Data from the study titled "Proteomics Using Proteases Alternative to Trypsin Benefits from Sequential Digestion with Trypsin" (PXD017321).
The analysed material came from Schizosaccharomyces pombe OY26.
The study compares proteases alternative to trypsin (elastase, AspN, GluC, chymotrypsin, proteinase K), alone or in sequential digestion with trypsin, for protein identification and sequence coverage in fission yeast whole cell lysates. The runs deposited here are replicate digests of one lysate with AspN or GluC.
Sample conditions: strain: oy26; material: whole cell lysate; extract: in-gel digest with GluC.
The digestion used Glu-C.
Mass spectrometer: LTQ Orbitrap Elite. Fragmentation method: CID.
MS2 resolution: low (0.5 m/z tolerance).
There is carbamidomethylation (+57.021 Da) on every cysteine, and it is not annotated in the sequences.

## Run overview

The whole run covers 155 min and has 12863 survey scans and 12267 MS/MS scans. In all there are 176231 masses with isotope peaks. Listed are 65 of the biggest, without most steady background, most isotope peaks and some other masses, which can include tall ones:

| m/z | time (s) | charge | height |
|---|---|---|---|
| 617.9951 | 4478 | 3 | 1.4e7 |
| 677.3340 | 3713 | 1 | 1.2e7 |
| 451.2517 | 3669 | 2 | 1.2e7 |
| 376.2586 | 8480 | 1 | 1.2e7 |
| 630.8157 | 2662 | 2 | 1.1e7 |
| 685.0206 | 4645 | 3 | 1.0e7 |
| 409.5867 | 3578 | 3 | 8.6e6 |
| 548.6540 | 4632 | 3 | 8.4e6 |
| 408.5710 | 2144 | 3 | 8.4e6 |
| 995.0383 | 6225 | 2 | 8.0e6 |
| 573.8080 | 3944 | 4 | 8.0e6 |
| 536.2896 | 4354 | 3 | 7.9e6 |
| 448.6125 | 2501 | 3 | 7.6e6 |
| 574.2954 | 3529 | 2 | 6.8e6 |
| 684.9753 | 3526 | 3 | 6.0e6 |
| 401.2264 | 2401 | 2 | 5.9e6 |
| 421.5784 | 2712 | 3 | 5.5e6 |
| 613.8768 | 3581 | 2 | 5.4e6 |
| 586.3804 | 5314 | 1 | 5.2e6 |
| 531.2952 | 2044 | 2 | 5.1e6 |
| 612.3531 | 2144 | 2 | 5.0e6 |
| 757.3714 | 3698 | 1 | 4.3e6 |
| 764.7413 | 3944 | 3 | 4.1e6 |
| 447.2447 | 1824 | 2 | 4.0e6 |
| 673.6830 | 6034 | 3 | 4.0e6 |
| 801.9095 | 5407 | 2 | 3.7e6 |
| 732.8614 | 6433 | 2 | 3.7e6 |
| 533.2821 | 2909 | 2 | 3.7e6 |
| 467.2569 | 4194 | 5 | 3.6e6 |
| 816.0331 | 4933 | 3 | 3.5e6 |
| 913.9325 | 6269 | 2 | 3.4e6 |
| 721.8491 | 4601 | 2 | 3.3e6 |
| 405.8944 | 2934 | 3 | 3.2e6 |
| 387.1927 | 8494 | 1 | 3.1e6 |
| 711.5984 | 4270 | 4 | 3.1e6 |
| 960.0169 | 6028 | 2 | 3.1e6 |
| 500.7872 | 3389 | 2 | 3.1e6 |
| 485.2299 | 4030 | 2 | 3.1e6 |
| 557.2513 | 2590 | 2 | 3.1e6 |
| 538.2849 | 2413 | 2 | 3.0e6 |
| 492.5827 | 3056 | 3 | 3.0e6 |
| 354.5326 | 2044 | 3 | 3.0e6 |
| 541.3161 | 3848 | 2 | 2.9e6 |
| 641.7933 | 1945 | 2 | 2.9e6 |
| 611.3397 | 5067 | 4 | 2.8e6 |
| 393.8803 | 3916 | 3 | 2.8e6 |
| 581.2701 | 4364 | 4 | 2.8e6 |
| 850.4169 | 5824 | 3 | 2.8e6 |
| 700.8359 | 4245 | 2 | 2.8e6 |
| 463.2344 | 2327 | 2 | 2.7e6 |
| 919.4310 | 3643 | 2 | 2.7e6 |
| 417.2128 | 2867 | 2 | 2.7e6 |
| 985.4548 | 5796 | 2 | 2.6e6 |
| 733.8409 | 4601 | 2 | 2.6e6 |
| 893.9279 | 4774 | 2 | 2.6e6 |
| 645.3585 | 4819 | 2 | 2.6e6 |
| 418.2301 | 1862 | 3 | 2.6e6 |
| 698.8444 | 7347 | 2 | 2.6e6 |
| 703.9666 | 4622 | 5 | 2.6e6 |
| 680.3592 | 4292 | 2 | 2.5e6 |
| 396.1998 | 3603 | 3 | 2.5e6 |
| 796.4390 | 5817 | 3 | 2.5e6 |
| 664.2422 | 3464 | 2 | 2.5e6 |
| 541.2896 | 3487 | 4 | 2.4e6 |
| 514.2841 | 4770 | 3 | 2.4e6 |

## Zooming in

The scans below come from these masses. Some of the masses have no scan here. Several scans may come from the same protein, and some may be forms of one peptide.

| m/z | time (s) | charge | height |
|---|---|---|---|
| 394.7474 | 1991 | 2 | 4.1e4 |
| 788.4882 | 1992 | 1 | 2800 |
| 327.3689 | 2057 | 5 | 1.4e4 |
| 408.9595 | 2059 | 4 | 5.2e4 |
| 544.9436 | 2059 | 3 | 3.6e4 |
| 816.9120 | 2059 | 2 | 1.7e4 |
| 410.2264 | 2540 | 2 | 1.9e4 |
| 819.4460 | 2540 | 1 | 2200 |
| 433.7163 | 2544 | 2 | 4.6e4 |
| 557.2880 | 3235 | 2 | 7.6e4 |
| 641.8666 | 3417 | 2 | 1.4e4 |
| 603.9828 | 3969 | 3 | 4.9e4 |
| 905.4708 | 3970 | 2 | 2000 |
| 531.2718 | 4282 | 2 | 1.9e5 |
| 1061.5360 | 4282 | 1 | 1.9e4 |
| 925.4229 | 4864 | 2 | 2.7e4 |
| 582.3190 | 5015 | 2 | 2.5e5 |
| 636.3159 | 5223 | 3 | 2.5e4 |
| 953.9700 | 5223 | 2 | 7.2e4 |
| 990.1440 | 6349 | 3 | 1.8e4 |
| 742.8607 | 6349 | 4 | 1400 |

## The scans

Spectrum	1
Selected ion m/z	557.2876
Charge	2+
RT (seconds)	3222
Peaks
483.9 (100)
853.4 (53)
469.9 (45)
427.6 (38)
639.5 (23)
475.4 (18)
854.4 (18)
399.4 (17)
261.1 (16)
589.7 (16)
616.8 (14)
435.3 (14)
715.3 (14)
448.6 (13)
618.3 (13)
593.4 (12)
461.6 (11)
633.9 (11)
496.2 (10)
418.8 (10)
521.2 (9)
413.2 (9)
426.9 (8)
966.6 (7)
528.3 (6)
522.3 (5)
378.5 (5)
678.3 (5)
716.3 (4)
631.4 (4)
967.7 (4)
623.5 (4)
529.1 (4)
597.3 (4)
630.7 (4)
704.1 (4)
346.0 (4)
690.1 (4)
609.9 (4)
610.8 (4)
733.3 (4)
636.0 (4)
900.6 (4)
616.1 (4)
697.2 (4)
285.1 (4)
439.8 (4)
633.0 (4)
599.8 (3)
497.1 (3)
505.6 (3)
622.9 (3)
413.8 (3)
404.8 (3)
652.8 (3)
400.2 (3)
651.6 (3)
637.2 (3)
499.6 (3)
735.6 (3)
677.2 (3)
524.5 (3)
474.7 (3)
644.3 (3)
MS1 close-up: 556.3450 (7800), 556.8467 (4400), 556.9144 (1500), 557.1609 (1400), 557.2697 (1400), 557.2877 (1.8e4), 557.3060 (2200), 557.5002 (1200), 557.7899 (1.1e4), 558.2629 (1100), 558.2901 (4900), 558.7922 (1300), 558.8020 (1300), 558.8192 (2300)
What each peak is: 261.1 y2 +IE; 521.2 y4 +PY; 618.3 y5 +P; 715.3 y6 +P; 285.1 b3 +AGR; 399.4 b4 +N; 496.2 b5 +P; 593.4 b6 +P; 853.4 b8 +PY; 427.6 b8 2+; 966.6 b9 +I; 483.9 b9 2+; 497.1 b5 isotope; 716.3 y6 isotope; 854.4 b8 isotope; 967.7 b9 isotope
Possible sequences:
  AGRNPPPYIE	99%
From: Eukaryotic translation initiation factor 3 subunit C (nip1, O14164)

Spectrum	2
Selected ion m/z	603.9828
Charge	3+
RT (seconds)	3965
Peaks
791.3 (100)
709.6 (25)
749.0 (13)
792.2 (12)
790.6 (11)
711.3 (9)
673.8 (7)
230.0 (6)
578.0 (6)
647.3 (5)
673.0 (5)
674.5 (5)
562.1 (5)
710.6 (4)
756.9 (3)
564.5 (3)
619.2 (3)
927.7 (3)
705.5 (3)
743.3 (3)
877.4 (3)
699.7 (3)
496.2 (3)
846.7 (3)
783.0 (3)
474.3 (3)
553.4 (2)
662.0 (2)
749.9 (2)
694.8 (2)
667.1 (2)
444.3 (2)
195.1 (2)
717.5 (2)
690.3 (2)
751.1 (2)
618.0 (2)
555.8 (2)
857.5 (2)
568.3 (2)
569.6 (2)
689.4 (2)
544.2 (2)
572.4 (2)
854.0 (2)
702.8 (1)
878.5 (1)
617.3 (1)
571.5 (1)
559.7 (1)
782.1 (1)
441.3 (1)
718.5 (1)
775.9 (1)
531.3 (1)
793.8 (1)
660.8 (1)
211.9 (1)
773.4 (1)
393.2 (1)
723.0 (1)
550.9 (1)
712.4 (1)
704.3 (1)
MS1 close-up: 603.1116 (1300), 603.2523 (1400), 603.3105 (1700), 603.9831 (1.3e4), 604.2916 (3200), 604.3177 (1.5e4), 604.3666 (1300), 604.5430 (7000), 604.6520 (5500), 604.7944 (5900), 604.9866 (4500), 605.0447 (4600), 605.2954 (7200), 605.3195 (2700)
What each peak is: 790.6 y7; 877.4 y8 +S; 496.2 y9 2+ +I; 553.4 y10 2+ +D; 673.8 y12 2+ +LQ; 791.3 y14 2+ +YA; 230.0 b2 +TQ; 705.5 b6; 709.6 y13 2+ or b13-H2O 2+; 878.5 y8 isotope
Possible sequences:
  TQYALQDISTTGRVKE	99%
From: Eukaryotic translation initiation factor 3 subunit C (nip1, O14164)

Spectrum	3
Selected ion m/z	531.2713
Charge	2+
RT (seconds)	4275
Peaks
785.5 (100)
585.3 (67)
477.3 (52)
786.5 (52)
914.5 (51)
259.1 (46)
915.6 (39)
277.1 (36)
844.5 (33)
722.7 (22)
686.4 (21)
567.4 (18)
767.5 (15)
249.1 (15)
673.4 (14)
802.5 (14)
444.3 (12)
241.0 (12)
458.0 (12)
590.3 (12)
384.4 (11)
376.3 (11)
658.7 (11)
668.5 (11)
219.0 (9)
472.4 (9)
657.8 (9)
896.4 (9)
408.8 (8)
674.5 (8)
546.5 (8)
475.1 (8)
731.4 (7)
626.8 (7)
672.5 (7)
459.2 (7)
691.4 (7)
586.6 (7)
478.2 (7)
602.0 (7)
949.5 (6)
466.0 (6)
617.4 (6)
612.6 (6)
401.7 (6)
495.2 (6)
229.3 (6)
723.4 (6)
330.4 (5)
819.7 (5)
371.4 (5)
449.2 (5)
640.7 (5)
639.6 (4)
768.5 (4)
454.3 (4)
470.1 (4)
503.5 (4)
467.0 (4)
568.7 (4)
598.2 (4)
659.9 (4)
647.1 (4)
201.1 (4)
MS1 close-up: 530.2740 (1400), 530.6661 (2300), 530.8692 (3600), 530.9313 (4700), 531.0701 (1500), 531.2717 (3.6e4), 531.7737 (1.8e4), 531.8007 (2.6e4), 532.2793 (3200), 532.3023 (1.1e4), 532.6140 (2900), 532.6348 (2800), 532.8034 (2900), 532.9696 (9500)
What each peak is: 277.1 y2 +EE; 376.3 y3 +V; 477.3 y4 +T; 590.3 y5 +I; 691.4 y6 +T; 472.4 b4; 585.3 b5 +I; 686.4 b6 +T; 785.5 b7 +V; 914.5 b8 +E; 458.0 b8 2+; 259.1 y2-H2O; 673.4 y6-H2O; 802.5 y7-NH3; 454.3 b4-H2O; 567.4 b5-H2O; 767.5 b7-H2O; 896.4 b8-H2O; 478.2 y4 isotope; 674.5 y6-H2O isotope; 786.5 b7 isotope
Possible sequences:
  [Acetyl]-AEKTITVEE	99%
From: Probable cytochrome b5 2 (oca8, Q9USM6)

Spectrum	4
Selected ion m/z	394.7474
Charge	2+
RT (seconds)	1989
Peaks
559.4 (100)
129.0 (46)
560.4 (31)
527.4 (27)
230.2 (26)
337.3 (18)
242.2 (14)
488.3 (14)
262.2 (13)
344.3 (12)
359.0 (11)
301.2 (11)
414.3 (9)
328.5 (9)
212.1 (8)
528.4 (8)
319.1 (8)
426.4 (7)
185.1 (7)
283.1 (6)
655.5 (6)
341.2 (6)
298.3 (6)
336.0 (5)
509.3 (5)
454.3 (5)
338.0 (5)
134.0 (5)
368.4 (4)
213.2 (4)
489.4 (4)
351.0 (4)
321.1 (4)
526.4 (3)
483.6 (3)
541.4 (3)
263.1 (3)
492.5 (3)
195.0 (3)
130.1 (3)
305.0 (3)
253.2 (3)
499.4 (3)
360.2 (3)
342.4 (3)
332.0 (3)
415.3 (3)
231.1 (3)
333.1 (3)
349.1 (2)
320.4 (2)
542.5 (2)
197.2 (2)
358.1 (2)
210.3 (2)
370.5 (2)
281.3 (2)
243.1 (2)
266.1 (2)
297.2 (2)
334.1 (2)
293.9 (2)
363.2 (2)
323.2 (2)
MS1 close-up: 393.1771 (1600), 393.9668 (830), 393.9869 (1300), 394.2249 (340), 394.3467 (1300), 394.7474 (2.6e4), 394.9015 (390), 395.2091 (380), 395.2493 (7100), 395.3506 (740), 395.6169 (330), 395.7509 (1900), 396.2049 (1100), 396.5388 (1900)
What each peak is: 262.2 y2 +KD; 488.3 y4 +LL; 559.4 y5 +A; 344.3 y6 2+ +K; 230.2 b2 +TK; 301.2 b3 +A; 414.3 b4 +L; 527.4 b5 +L; 655.5 b6 +K; 328.5 b6 2+; 541.4 y5-H2O; 212.1 b2-H2O; 509.3 b5-H2O; 415.3 b4 isotope; 489.4 y4 isotope; 528.4 b5 isotope; 560.4 y5 isotope
Possible sequences:
  TKALLKD	90%

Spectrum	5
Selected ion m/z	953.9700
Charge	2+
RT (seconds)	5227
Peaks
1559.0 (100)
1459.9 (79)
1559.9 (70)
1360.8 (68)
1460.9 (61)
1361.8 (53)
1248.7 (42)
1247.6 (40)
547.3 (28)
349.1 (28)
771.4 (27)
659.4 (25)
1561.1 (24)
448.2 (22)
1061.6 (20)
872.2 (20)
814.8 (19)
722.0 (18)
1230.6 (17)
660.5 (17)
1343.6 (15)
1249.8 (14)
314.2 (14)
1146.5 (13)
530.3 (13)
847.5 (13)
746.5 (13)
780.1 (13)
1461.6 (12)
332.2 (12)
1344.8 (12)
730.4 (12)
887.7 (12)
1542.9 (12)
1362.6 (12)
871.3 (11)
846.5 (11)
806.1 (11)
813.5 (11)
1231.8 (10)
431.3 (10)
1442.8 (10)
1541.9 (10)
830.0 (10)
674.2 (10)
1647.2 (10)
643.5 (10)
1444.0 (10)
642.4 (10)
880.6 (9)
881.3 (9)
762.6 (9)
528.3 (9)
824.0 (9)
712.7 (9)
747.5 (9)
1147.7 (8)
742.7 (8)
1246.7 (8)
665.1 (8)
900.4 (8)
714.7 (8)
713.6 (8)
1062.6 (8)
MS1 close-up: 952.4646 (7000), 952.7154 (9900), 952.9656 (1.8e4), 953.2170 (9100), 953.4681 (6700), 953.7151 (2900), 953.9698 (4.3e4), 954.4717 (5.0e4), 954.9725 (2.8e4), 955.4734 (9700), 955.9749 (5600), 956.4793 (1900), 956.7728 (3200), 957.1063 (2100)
What each peak is: 349.1 y3 +SNE; 448.2 y4 +V; 547.3 y5 +V; 846.5 y7 +WI; 1248.7 y11; 528.3 b5; 659.4 b6 +M; 746.5 b7 +S; 1061.6 b10 +SNN; 1247.6 b11 +W; 1360.8 b12 +I; 1459.9 b13 +V; 1559.0 b14 +V; 780.1 b14 2+; 880.6 b16 2+ +SN; 332.2 y3-NH3; 431.3 y4-NH3; 530.3 y5-NH3; 643.5 y6-NH3; 1343.6 b12-NH3; 1442.8 b13-NH3; 642.4 b6-NH3 or y6-H2O; 1230.6 b11-NH3 or y11-H2O; 1062.6 b10 isotope; 1249.8 y11 isotope; 1344.8 b12-NH3 isotope; 1361.8 b12 isotope; 1444.0 b13-NH3 isotope; 1460.9 b13 isotope; 1559.9 b14 isotope
Possible sequences:
  TIKNAMSSNNWIVVSNE	99%
From: Eukaryotic translation initiation factor 3 subunit C (nip1, O14164)

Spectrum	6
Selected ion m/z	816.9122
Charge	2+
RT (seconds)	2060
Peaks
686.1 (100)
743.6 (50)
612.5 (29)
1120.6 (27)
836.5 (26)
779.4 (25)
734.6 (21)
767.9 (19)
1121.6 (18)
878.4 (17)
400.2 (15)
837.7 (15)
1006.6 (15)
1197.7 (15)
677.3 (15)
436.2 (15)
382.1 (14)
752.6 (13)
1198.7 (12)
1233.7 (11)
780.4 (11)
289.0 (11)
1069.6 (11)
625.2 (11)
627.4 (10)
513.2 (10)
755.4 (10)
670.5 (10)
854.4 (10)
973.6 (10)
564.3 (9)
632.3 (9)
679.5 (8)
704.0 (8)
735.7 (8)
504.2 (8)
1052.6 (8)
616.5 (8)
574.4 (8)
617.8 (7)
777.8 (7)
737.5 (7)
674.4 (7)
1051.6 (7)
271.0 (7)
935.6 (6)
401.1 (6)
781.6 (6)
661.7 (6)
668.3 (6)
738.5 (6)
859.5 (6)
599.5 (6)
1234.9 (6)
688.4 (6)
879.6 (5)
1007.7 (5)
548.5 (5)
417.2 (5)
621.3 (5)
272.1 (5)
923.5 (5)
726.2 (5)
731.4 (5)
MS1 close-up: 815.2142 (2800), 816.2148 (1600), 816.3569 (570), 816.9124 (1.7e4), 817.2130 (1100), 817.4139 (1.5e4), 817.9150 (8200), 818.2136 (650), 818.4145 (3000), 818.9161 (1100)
What each peak is: 436.2 y3 +CKE; 564.3 y4 +K; 779.4 y6 +SQ; 878.4 y7 +V; 1006.6 y8 +K; 1120.6 y9 +N; 1233.7 y10 +L; 686.1 y11 2+ +H; 400.2 b3 +FDH; 513.2 b4 +L; 627.4 b5 +N; 755.4 b6 +K; 854.4 b7 +V; 1069.6 b9 +SQ; 1197.7 b10 +K; 679.5 b11 2+ +C; 674.4 y5-H2O; 382.1 b3-H2O; 737.5 b6-H2O; 836.5 b7-H2O; 923.5 b8-H2O; 1051.6 b9-H2O; 1052.6 b9-NH3; 743.6 y12 2+ or b12 2+; 780.4 y6 isotope; 837.7 b7-H2O isotope; 1007.7 y8 isotope; 1121.6 y9 isotope; 1198.7 b10 isotope; 1234.9 y10 isotope
Possible sequences:
  FDHLNKVSQKCKE	99%
From: Eukaryotic translation initiation factor 3 subunit C (nip1, O14164)

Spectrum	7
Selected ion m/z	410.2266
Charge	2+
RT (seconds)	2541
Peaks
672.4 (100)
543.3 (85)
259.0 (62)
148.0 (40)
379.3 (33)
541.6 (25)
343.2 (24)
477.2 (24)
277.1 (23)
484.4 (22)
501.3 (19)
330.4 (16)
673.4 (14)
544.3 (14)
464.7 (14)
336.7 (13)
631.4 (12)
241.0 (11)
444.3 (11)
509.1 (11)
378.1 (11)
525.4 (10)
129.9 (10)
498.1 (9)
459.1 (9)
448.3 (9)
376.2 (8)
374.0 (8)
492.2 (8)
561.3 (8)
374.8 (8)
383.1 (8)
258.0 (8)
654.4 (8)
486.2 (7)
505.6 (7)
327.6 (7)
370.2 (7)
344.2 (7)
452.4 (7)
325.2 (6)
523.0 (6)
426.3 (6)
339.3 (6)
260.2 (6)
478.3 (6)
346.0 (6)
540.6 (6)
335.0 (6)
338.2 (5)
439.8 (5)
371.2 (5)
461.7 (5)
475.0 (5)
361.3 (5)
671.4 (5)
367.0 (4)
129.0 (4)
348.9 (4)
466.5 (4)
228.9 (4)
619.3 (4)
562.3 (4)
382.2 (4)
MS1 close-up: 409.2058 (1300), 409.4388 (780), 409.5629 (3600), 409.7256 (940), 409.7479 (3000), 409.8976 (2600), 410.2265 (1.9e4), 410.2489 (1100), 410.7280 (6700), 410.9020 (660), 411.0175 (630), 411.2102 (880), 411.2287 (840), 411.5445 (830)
Compared with scan 3, this peptide measures about 242.09 Da lighter. The peaks in common include scan 3's y2, y3 and y4. Moved by the same mass: scan 3's b5 to 343.2 (b3 here), b6 to 444.3 (b4 here), b7 to 543.3 (b5 here), b8 to 672.4 (b6 here).
What each peak is: 148.0 y1 +E; 277.1 y2 +E; 376.2 y3 +V; 477.2 y4 +T; 343.2 b3 +KTI; 444.3 b4 +T; 543.3 b5 +V; 672.4 b6 +E; 259.0 y2-H2O; 459.1 y4-H2O; 325.2 b3-H2O; 426.3 b4-H2O; 525.4 b5-H2O; 654.4 b6-H2O; 478.3 y4 isotope; 544.3 b5 isotope; 673.4 b6 isotope
Possible sequences:
  KTITVEE	99%
From: Probable cytochrome b5 2 (oca8, Q9USM6)

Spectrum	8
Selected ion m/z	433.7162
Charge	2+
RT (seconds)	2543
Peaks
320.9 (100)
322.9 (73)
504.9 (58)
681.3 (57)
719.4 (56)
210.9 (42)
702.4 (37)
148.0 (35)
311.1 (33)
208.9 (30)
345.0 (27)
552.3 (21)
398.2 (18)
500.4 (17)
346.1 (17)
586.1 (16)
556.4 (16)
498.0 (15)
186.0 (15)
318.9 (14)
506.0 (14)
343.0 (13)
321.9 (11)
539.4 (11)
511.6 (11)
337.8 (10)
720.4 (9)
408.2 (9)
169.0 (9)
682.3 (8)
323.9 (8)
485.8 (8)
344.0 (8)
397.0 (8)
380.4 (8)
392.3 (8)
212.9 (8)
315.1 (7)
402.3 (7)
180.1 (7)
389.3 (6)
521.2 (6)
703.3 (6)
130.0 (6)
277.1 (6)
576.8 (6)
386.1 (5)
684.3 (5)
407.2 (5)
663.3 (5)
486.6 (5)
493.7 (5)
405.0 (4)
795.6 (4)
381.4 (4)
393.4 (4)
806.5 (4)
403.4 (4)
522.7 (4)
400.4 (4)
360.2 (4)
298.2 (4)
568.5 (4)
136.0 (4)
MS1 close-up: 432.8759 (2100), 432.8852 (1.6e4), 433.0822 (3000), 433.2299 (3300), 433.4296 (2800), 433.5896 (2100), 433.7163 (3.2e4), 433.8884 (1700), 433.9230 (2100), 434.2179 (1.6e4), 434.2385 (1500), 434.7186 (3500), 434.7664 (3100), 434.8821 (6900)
What each peak is: 148.0 y1 +E; 311.1 y2 +Y; 552.3 y4 +KL; 681.3 y5 +E; 398.2 y6 2+ +N; 186.0 b2 +AN; 315.1 b3 +E; 556.4 b5 +KL; 719.4 b6 +Y; 130.0 y1-H2O; 663.3 y5-H2O; 169.0 b2-NH3; 298.2 b3-NH3; 702.4 b6-NH3; 682.3 y5 isotope; 703.3 b6-NH3 isotope; 720.4 b6 isotope
Possible sequences:
  ANEKLYE	80%
  other	20%
From: Eukaryotic translation initiation factor 3 subunit C (nip1, O14164), if the peptide is right

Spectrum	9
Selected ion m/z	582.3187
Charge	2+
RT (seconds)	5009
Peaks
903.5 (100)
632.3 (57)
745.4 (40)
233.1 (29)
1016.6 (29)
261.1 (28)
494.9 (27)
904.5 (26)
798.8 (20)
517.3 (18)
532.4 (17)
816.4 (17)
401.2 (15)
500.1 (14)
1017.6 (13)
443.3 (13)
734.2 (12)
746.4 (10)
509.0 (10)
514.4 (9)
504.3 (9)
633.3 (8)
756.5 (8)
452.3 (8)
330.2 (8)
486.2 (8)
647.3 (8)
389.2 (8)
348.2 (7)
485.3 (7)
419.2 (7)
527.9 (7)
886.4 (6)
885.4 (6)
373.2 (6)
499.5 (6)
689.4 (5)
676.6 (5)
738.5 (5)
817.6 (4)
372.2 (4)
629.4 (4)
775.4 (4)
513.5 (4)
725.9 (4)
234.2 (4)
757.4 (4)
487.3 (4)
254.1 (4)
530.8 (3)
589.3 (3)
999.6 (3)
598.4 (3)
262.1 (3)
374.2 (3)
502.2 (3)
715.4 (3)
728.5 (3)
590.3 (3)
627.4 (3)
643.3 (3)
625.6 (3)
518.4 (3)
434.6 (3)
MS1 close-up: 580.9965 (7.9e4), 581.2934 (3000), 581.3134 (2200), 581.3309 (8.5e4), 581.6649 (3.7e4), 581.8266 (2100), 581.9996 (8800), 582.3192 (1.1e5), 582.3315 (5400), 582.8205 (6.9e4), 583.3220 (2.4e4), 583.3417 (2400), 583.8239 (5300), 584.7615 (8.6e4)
What each peak is: 389.2 y3 +KLE; 517.3 y4 +Q; 632.3 y5 +D; 745.4 y6 +L; 373.2 y6 2+; 816.4 y7 +A; 903.5 y8 +S; 348.2 b3 +FLS; 419.2 b4 +A; 532.4 b5 +L; 647.3 b6 +D; 775.4 b7 +Q; 372.2 y3-NH3; 728.5 y6-NH3; 330.2 b3-H2O; 401.2 b4-H2O; 514.4 b5-H2O; 233.1 a2; 504.3 a5; 261.1 y2 or b2; 443.3 y8-H2O 2+ or b8-H2O 2+; 452.3 y8 2+ or b8 2+; 509.0 y9 2+ or b9 2+; 1016.6 y9 or b9; 518.4 y4 isotope; 633.3 y5 isotope; 746.4 y6 isotope; 817.6 y7 isotope; 904.5 y8 isotope
Possible sequences:
  FLSALDQKLE	99%
From: Eukaryotic translation initiation factor 3 subunit C (nip1, O14164)

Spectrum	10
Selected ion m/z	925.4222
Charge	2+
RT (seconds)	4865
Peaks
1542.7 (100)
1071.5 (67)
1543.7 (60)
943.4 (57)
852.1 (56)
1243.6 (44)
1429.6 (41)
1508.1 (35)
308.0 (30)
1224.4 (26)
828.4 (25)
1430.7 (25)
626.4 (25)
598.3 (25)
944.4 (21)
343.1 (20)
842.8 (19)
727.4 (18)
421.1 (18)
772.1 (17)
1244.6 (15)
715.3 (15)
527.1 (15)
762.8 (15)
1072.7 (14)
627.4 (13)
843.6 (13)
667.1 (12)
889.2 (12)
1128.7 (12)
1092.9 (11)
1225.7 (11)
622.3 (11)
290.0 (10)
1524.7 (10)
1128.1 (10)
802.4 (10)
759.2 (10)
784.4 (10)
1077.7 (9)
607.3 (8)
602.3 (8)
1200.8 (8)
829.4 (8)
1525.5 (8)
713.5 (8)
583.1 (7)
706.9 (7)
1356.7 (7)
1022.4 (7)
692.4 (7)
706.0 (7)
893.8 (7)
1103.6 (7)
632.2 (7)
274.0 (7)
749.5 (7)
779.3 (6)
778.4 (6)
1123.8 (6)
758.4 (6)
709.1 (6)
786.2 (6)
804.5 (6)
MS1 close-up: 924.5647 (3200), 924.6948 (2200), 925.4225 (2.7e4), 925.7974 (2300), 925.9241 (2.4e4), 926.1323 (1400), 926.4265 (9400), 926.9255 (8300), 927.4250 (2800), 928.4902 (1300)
What each peak is: 308.0 y2 +CE; 421.1 y3 +L; 607.3 y4 +W; 779.3 y6 +GD; 1022.4 y8 +DQ; 1224.4 y10 +TT; 343.1 b3 +VSR; 527.1 b5 +PS; 626.4 b6 +V; 727.4 b7 +T; 828.4 b8 +T; 943.4 b9 +D; 1071.5 b10 +Q; 1243.6 b12 +GD; 622.3 b12 2+; 1429.6 b13 +W; 715.3 b13 2+; 1542.7 b14 +L; 852.1 b15 2+ +C; 290.0 y2-H2O; 1524.7 b14-H2O; 598.3 a6; 627.4 b6 isotope; 829.4 b8 isotope; 944.4 b9 isotope; 1072.7 b10 isotope; 1244.6 b12 isotope; 1430.7 b13 isotope; 1525.5 b14-H2O isotope; 1543.7 b14 isotope
Possible sequences:
  VSRPSVTTDQGDWLCE	99%
From: RNA-binding protein involved in heterochromatin assembly dri1 (dri1, O13801)

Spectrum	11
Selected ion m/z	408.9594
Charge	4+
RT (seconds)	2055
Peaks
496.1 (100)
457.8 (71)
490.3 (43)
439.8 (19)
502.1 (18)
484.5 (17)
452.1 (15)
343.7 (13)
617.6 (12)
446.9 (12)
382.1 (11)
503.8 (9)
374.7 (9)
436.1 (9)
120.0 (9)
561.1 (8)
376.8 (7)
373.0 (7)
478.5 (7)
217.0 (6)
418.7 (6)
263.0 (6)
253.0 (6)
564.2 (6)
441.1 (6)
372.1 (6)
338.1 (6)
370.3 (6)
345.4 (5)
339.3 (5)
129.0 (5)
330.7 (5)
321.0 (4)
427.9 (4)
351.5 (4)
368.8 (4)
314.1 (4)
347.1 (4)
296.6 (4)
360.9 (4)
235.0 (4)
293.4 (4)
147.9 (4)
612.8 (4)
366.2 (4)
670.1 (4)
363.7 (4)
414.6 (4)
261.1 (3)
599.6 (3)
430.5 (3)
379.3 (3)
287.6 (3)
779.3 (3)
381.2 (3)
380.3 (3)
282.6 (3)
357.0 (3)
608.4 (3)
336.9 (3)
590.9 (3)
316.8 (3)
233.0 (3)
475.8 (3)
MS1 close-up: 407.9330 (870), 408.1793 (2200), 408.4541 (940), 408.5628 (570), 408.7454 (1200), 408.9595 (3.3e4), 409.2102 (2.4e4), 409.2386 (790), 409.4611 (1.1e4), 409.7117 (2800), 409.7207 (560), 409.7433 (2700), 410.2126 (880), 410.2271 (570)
The same neutral mass as scan 6, at another charge and at about the same time. Recurring here: that scan's y3, y4 and y6.
What each peak is: 147.9 y1 +E; 436.1 y3 +CK; 564.2 y4 +K; 779.3 y6 +SQ; 439.8 y7 2+ +V; 503.8 y8 2+ +K; 617.6 y10 2+ +LN; 457.8 y11 3+ +H; 263.0 b2 +FD; 382.1 b3-H2O; 372.1 a3; 496.1 y12 3+ or b12 3+; 120.0 immonium F
Possible sequences:
  FDHLNKVSQKCKE	99%
From: Eukaryotic translation initiation factor 3 subunit C (nip1, O14164)

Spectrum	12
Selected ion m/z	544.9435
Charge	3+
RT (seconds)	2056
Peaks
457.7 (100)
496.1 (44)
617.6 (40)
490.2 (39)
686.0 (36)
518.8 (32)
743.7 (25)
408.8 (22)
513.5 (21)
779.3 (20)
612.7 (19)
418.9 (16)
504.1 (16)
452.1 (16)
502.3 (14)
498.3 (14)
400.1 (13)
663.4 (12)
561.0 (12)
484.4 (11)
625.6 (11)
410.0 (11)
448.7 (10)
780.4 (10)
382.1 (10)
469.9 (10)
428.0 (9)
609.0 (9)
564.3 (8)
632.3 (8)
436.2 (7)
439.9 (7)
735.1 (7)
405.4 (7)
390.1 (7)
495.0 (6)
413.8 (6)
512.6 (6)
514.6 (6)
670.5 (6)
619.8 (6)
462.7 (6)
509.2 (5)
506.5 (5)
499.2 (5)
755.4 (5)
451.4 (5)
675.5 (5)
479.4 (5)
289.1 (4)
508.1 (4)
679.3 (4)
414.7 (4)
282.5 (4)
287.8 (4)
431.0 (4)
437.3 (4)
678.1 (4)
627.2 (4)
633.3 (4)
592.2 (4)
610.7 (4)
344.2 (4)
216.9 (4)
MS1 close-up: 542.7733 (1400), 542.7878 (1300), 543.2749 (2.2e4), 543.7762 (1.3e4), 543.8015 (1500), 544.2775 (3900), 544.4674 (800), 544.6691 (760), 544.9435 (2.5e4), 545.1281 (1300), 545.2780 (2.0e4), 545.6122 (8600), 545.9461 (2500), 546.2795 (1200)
The same neutral mass as scan 11, in a different charge state and at about the same time. Recurring here: that scan's y3, y4, y6, y7 2+, y8 2+, y10 2+ and y11 3+.
What each peak is: 436.2 y3 +CKE; 564.3 y4 +K; 779.3 y6 +SQ; 439.9 y7 2+ +V; 504.1 y8 2+ +K; 561.0 y9 2+ +N; 617.6 y10 2+ +L; 686.0 y11 2+ +H; 457.7 y11 3+; 400.1 b3 +FDH; 627.2 b5 +LN; 755.4 b6 +K; 428.0 b7 2+ +V; 382.1 b3-H2O; 496.1 y12 3+ or b12 3+; 743.7 y12 2+ or b12 2+; 780.4 y6 isotope
Possible sequences:
  FDHLNKVSQKCKE	99%
From: Eukaryotic translation initiation factor 3 subunit C (nip1, O14164)

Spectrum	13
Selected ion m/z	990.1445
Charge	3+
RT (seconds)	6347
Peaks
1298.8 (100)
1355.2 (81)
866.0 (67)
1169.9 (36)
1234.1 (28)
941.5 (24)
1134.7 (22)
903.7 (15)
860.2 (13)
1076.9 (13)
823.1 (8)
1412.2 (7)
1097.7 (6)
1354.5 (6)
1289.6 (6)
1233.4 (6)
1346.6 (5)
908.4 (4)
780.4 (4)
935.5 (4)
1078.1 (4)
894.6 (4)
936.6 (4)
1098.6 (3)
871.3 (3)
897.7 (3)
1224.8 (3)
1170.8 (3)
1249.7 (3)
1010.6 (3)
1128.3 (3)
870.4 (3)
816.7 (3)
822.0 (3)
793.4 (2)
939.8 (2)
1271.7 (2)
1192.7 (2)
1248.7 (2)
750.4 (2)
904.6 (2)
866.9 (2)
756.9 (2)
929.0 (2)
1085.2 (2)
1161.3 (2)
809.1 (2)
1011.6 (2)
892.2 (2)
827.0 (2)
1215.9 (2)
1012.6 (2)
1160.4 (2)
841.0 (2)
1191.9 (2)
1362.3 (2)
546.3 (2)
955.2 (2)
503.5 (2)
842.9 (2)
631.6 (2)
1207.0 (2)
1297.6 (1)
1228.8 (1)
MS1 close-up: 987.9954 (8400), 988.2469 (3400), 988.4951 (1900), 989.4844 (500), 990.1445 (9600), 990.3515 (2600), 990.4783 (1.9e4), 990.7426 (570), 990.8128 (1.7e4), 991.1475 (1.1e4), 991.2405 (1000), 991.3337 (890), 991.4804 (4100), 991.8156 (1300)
What each peak is: 1271.7 y24 2+; 1010.6 b10; 1097.7 b11 +S; 822.0 b16 2+; 871.3 b17 2+ +V; 1076.9 b21 2+; 1169.9 b23 2+ +DA; 866.0 b25 3+ +QE; 903.7 b26 3+ +L; 941.5 b27 3+ +L; 1011.6 b10 isotope; 1098.6 b11 isotope
Possible sequences:
  VLVDLAGRDASGPFEDVGHSEDAQELLE	99%
From: Probable cytochrome b5 2 (oca8, Q9USM6)

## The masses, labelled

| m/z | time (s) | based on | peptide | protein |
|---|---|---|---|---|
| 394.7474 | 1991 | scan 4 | TKALLKD | - |
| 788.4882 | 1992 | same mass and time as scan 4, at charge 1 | TKALLKD | - |
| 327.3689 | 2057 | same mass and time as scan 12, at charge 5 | FDHLNKVSQKCKE | nip1 |
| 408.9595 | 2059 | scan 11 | FDHLNKVSQKCKE | nip1 |
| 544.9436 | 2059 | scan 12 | FDHLNKVSQKCKE | nip1 |
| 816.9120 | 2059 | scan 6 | FDHLNKVSQKCKE | nip1 |
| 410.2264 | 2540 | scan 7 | KTITVEE | oca8 |
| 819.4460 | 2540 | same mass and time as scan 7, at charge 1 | KTITVEE | oca8 |
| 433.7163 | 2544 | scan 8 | ANEKLYE (uncertain) | nip1, if the peptide is right |
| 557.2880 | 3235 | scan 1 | AGRNPPPYIE | nip1 |
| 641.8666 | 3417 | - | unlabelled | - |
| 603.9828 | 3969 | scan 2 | TQYALQDISTTGRVKE | nip1 |
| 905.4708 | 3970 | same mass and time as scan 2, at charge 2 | TQYALQDISTTGRVKE | nip1 |
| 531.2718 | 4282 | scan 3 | [Acetyl]-AEKTITVEE | oca8 |
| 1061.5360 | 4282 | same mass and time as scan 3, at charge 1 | [Acetyl]-AEKTITVEE | oca8 |
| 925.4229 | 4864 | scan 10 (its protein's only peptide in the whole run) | VSRPSVTTDQGDWLCE | dri1 (rests on one peptide) |
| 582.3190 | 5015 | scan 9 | FLSALDQKLE | nip1 |
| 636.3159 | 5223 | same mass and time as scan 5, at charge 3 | TIKNAMSSNNWIVVSNE | nip1 |
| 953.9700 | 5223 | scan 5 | TIKNAMSSNNWIVVSNE | nip1 |
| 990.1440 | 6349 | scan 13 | VLVDLAGRDASGPFEDVGHSEDAQELLE | oca8 |
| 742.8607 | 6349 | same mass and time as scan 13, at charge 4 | VLVDLAGRDASGPFEDVGHSEDAQELLE | oca8 |

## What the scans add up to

- Scans 1, 2, 5, 6, 9, 11 and 12: 5 peptides of Eukaryotic translation initiation factor 3 subunit C (nip1, O14164). These scans cover residues 189-238 and 637-652 of its 918 residues. Scan 8 may belong here too.
- Scans 3, 7 and 13: 3 peptides of Probable cytochrome b5 2 (oca8, Q9USM6). These scans cover residues 2-10 and 44-71 of its 129 residues.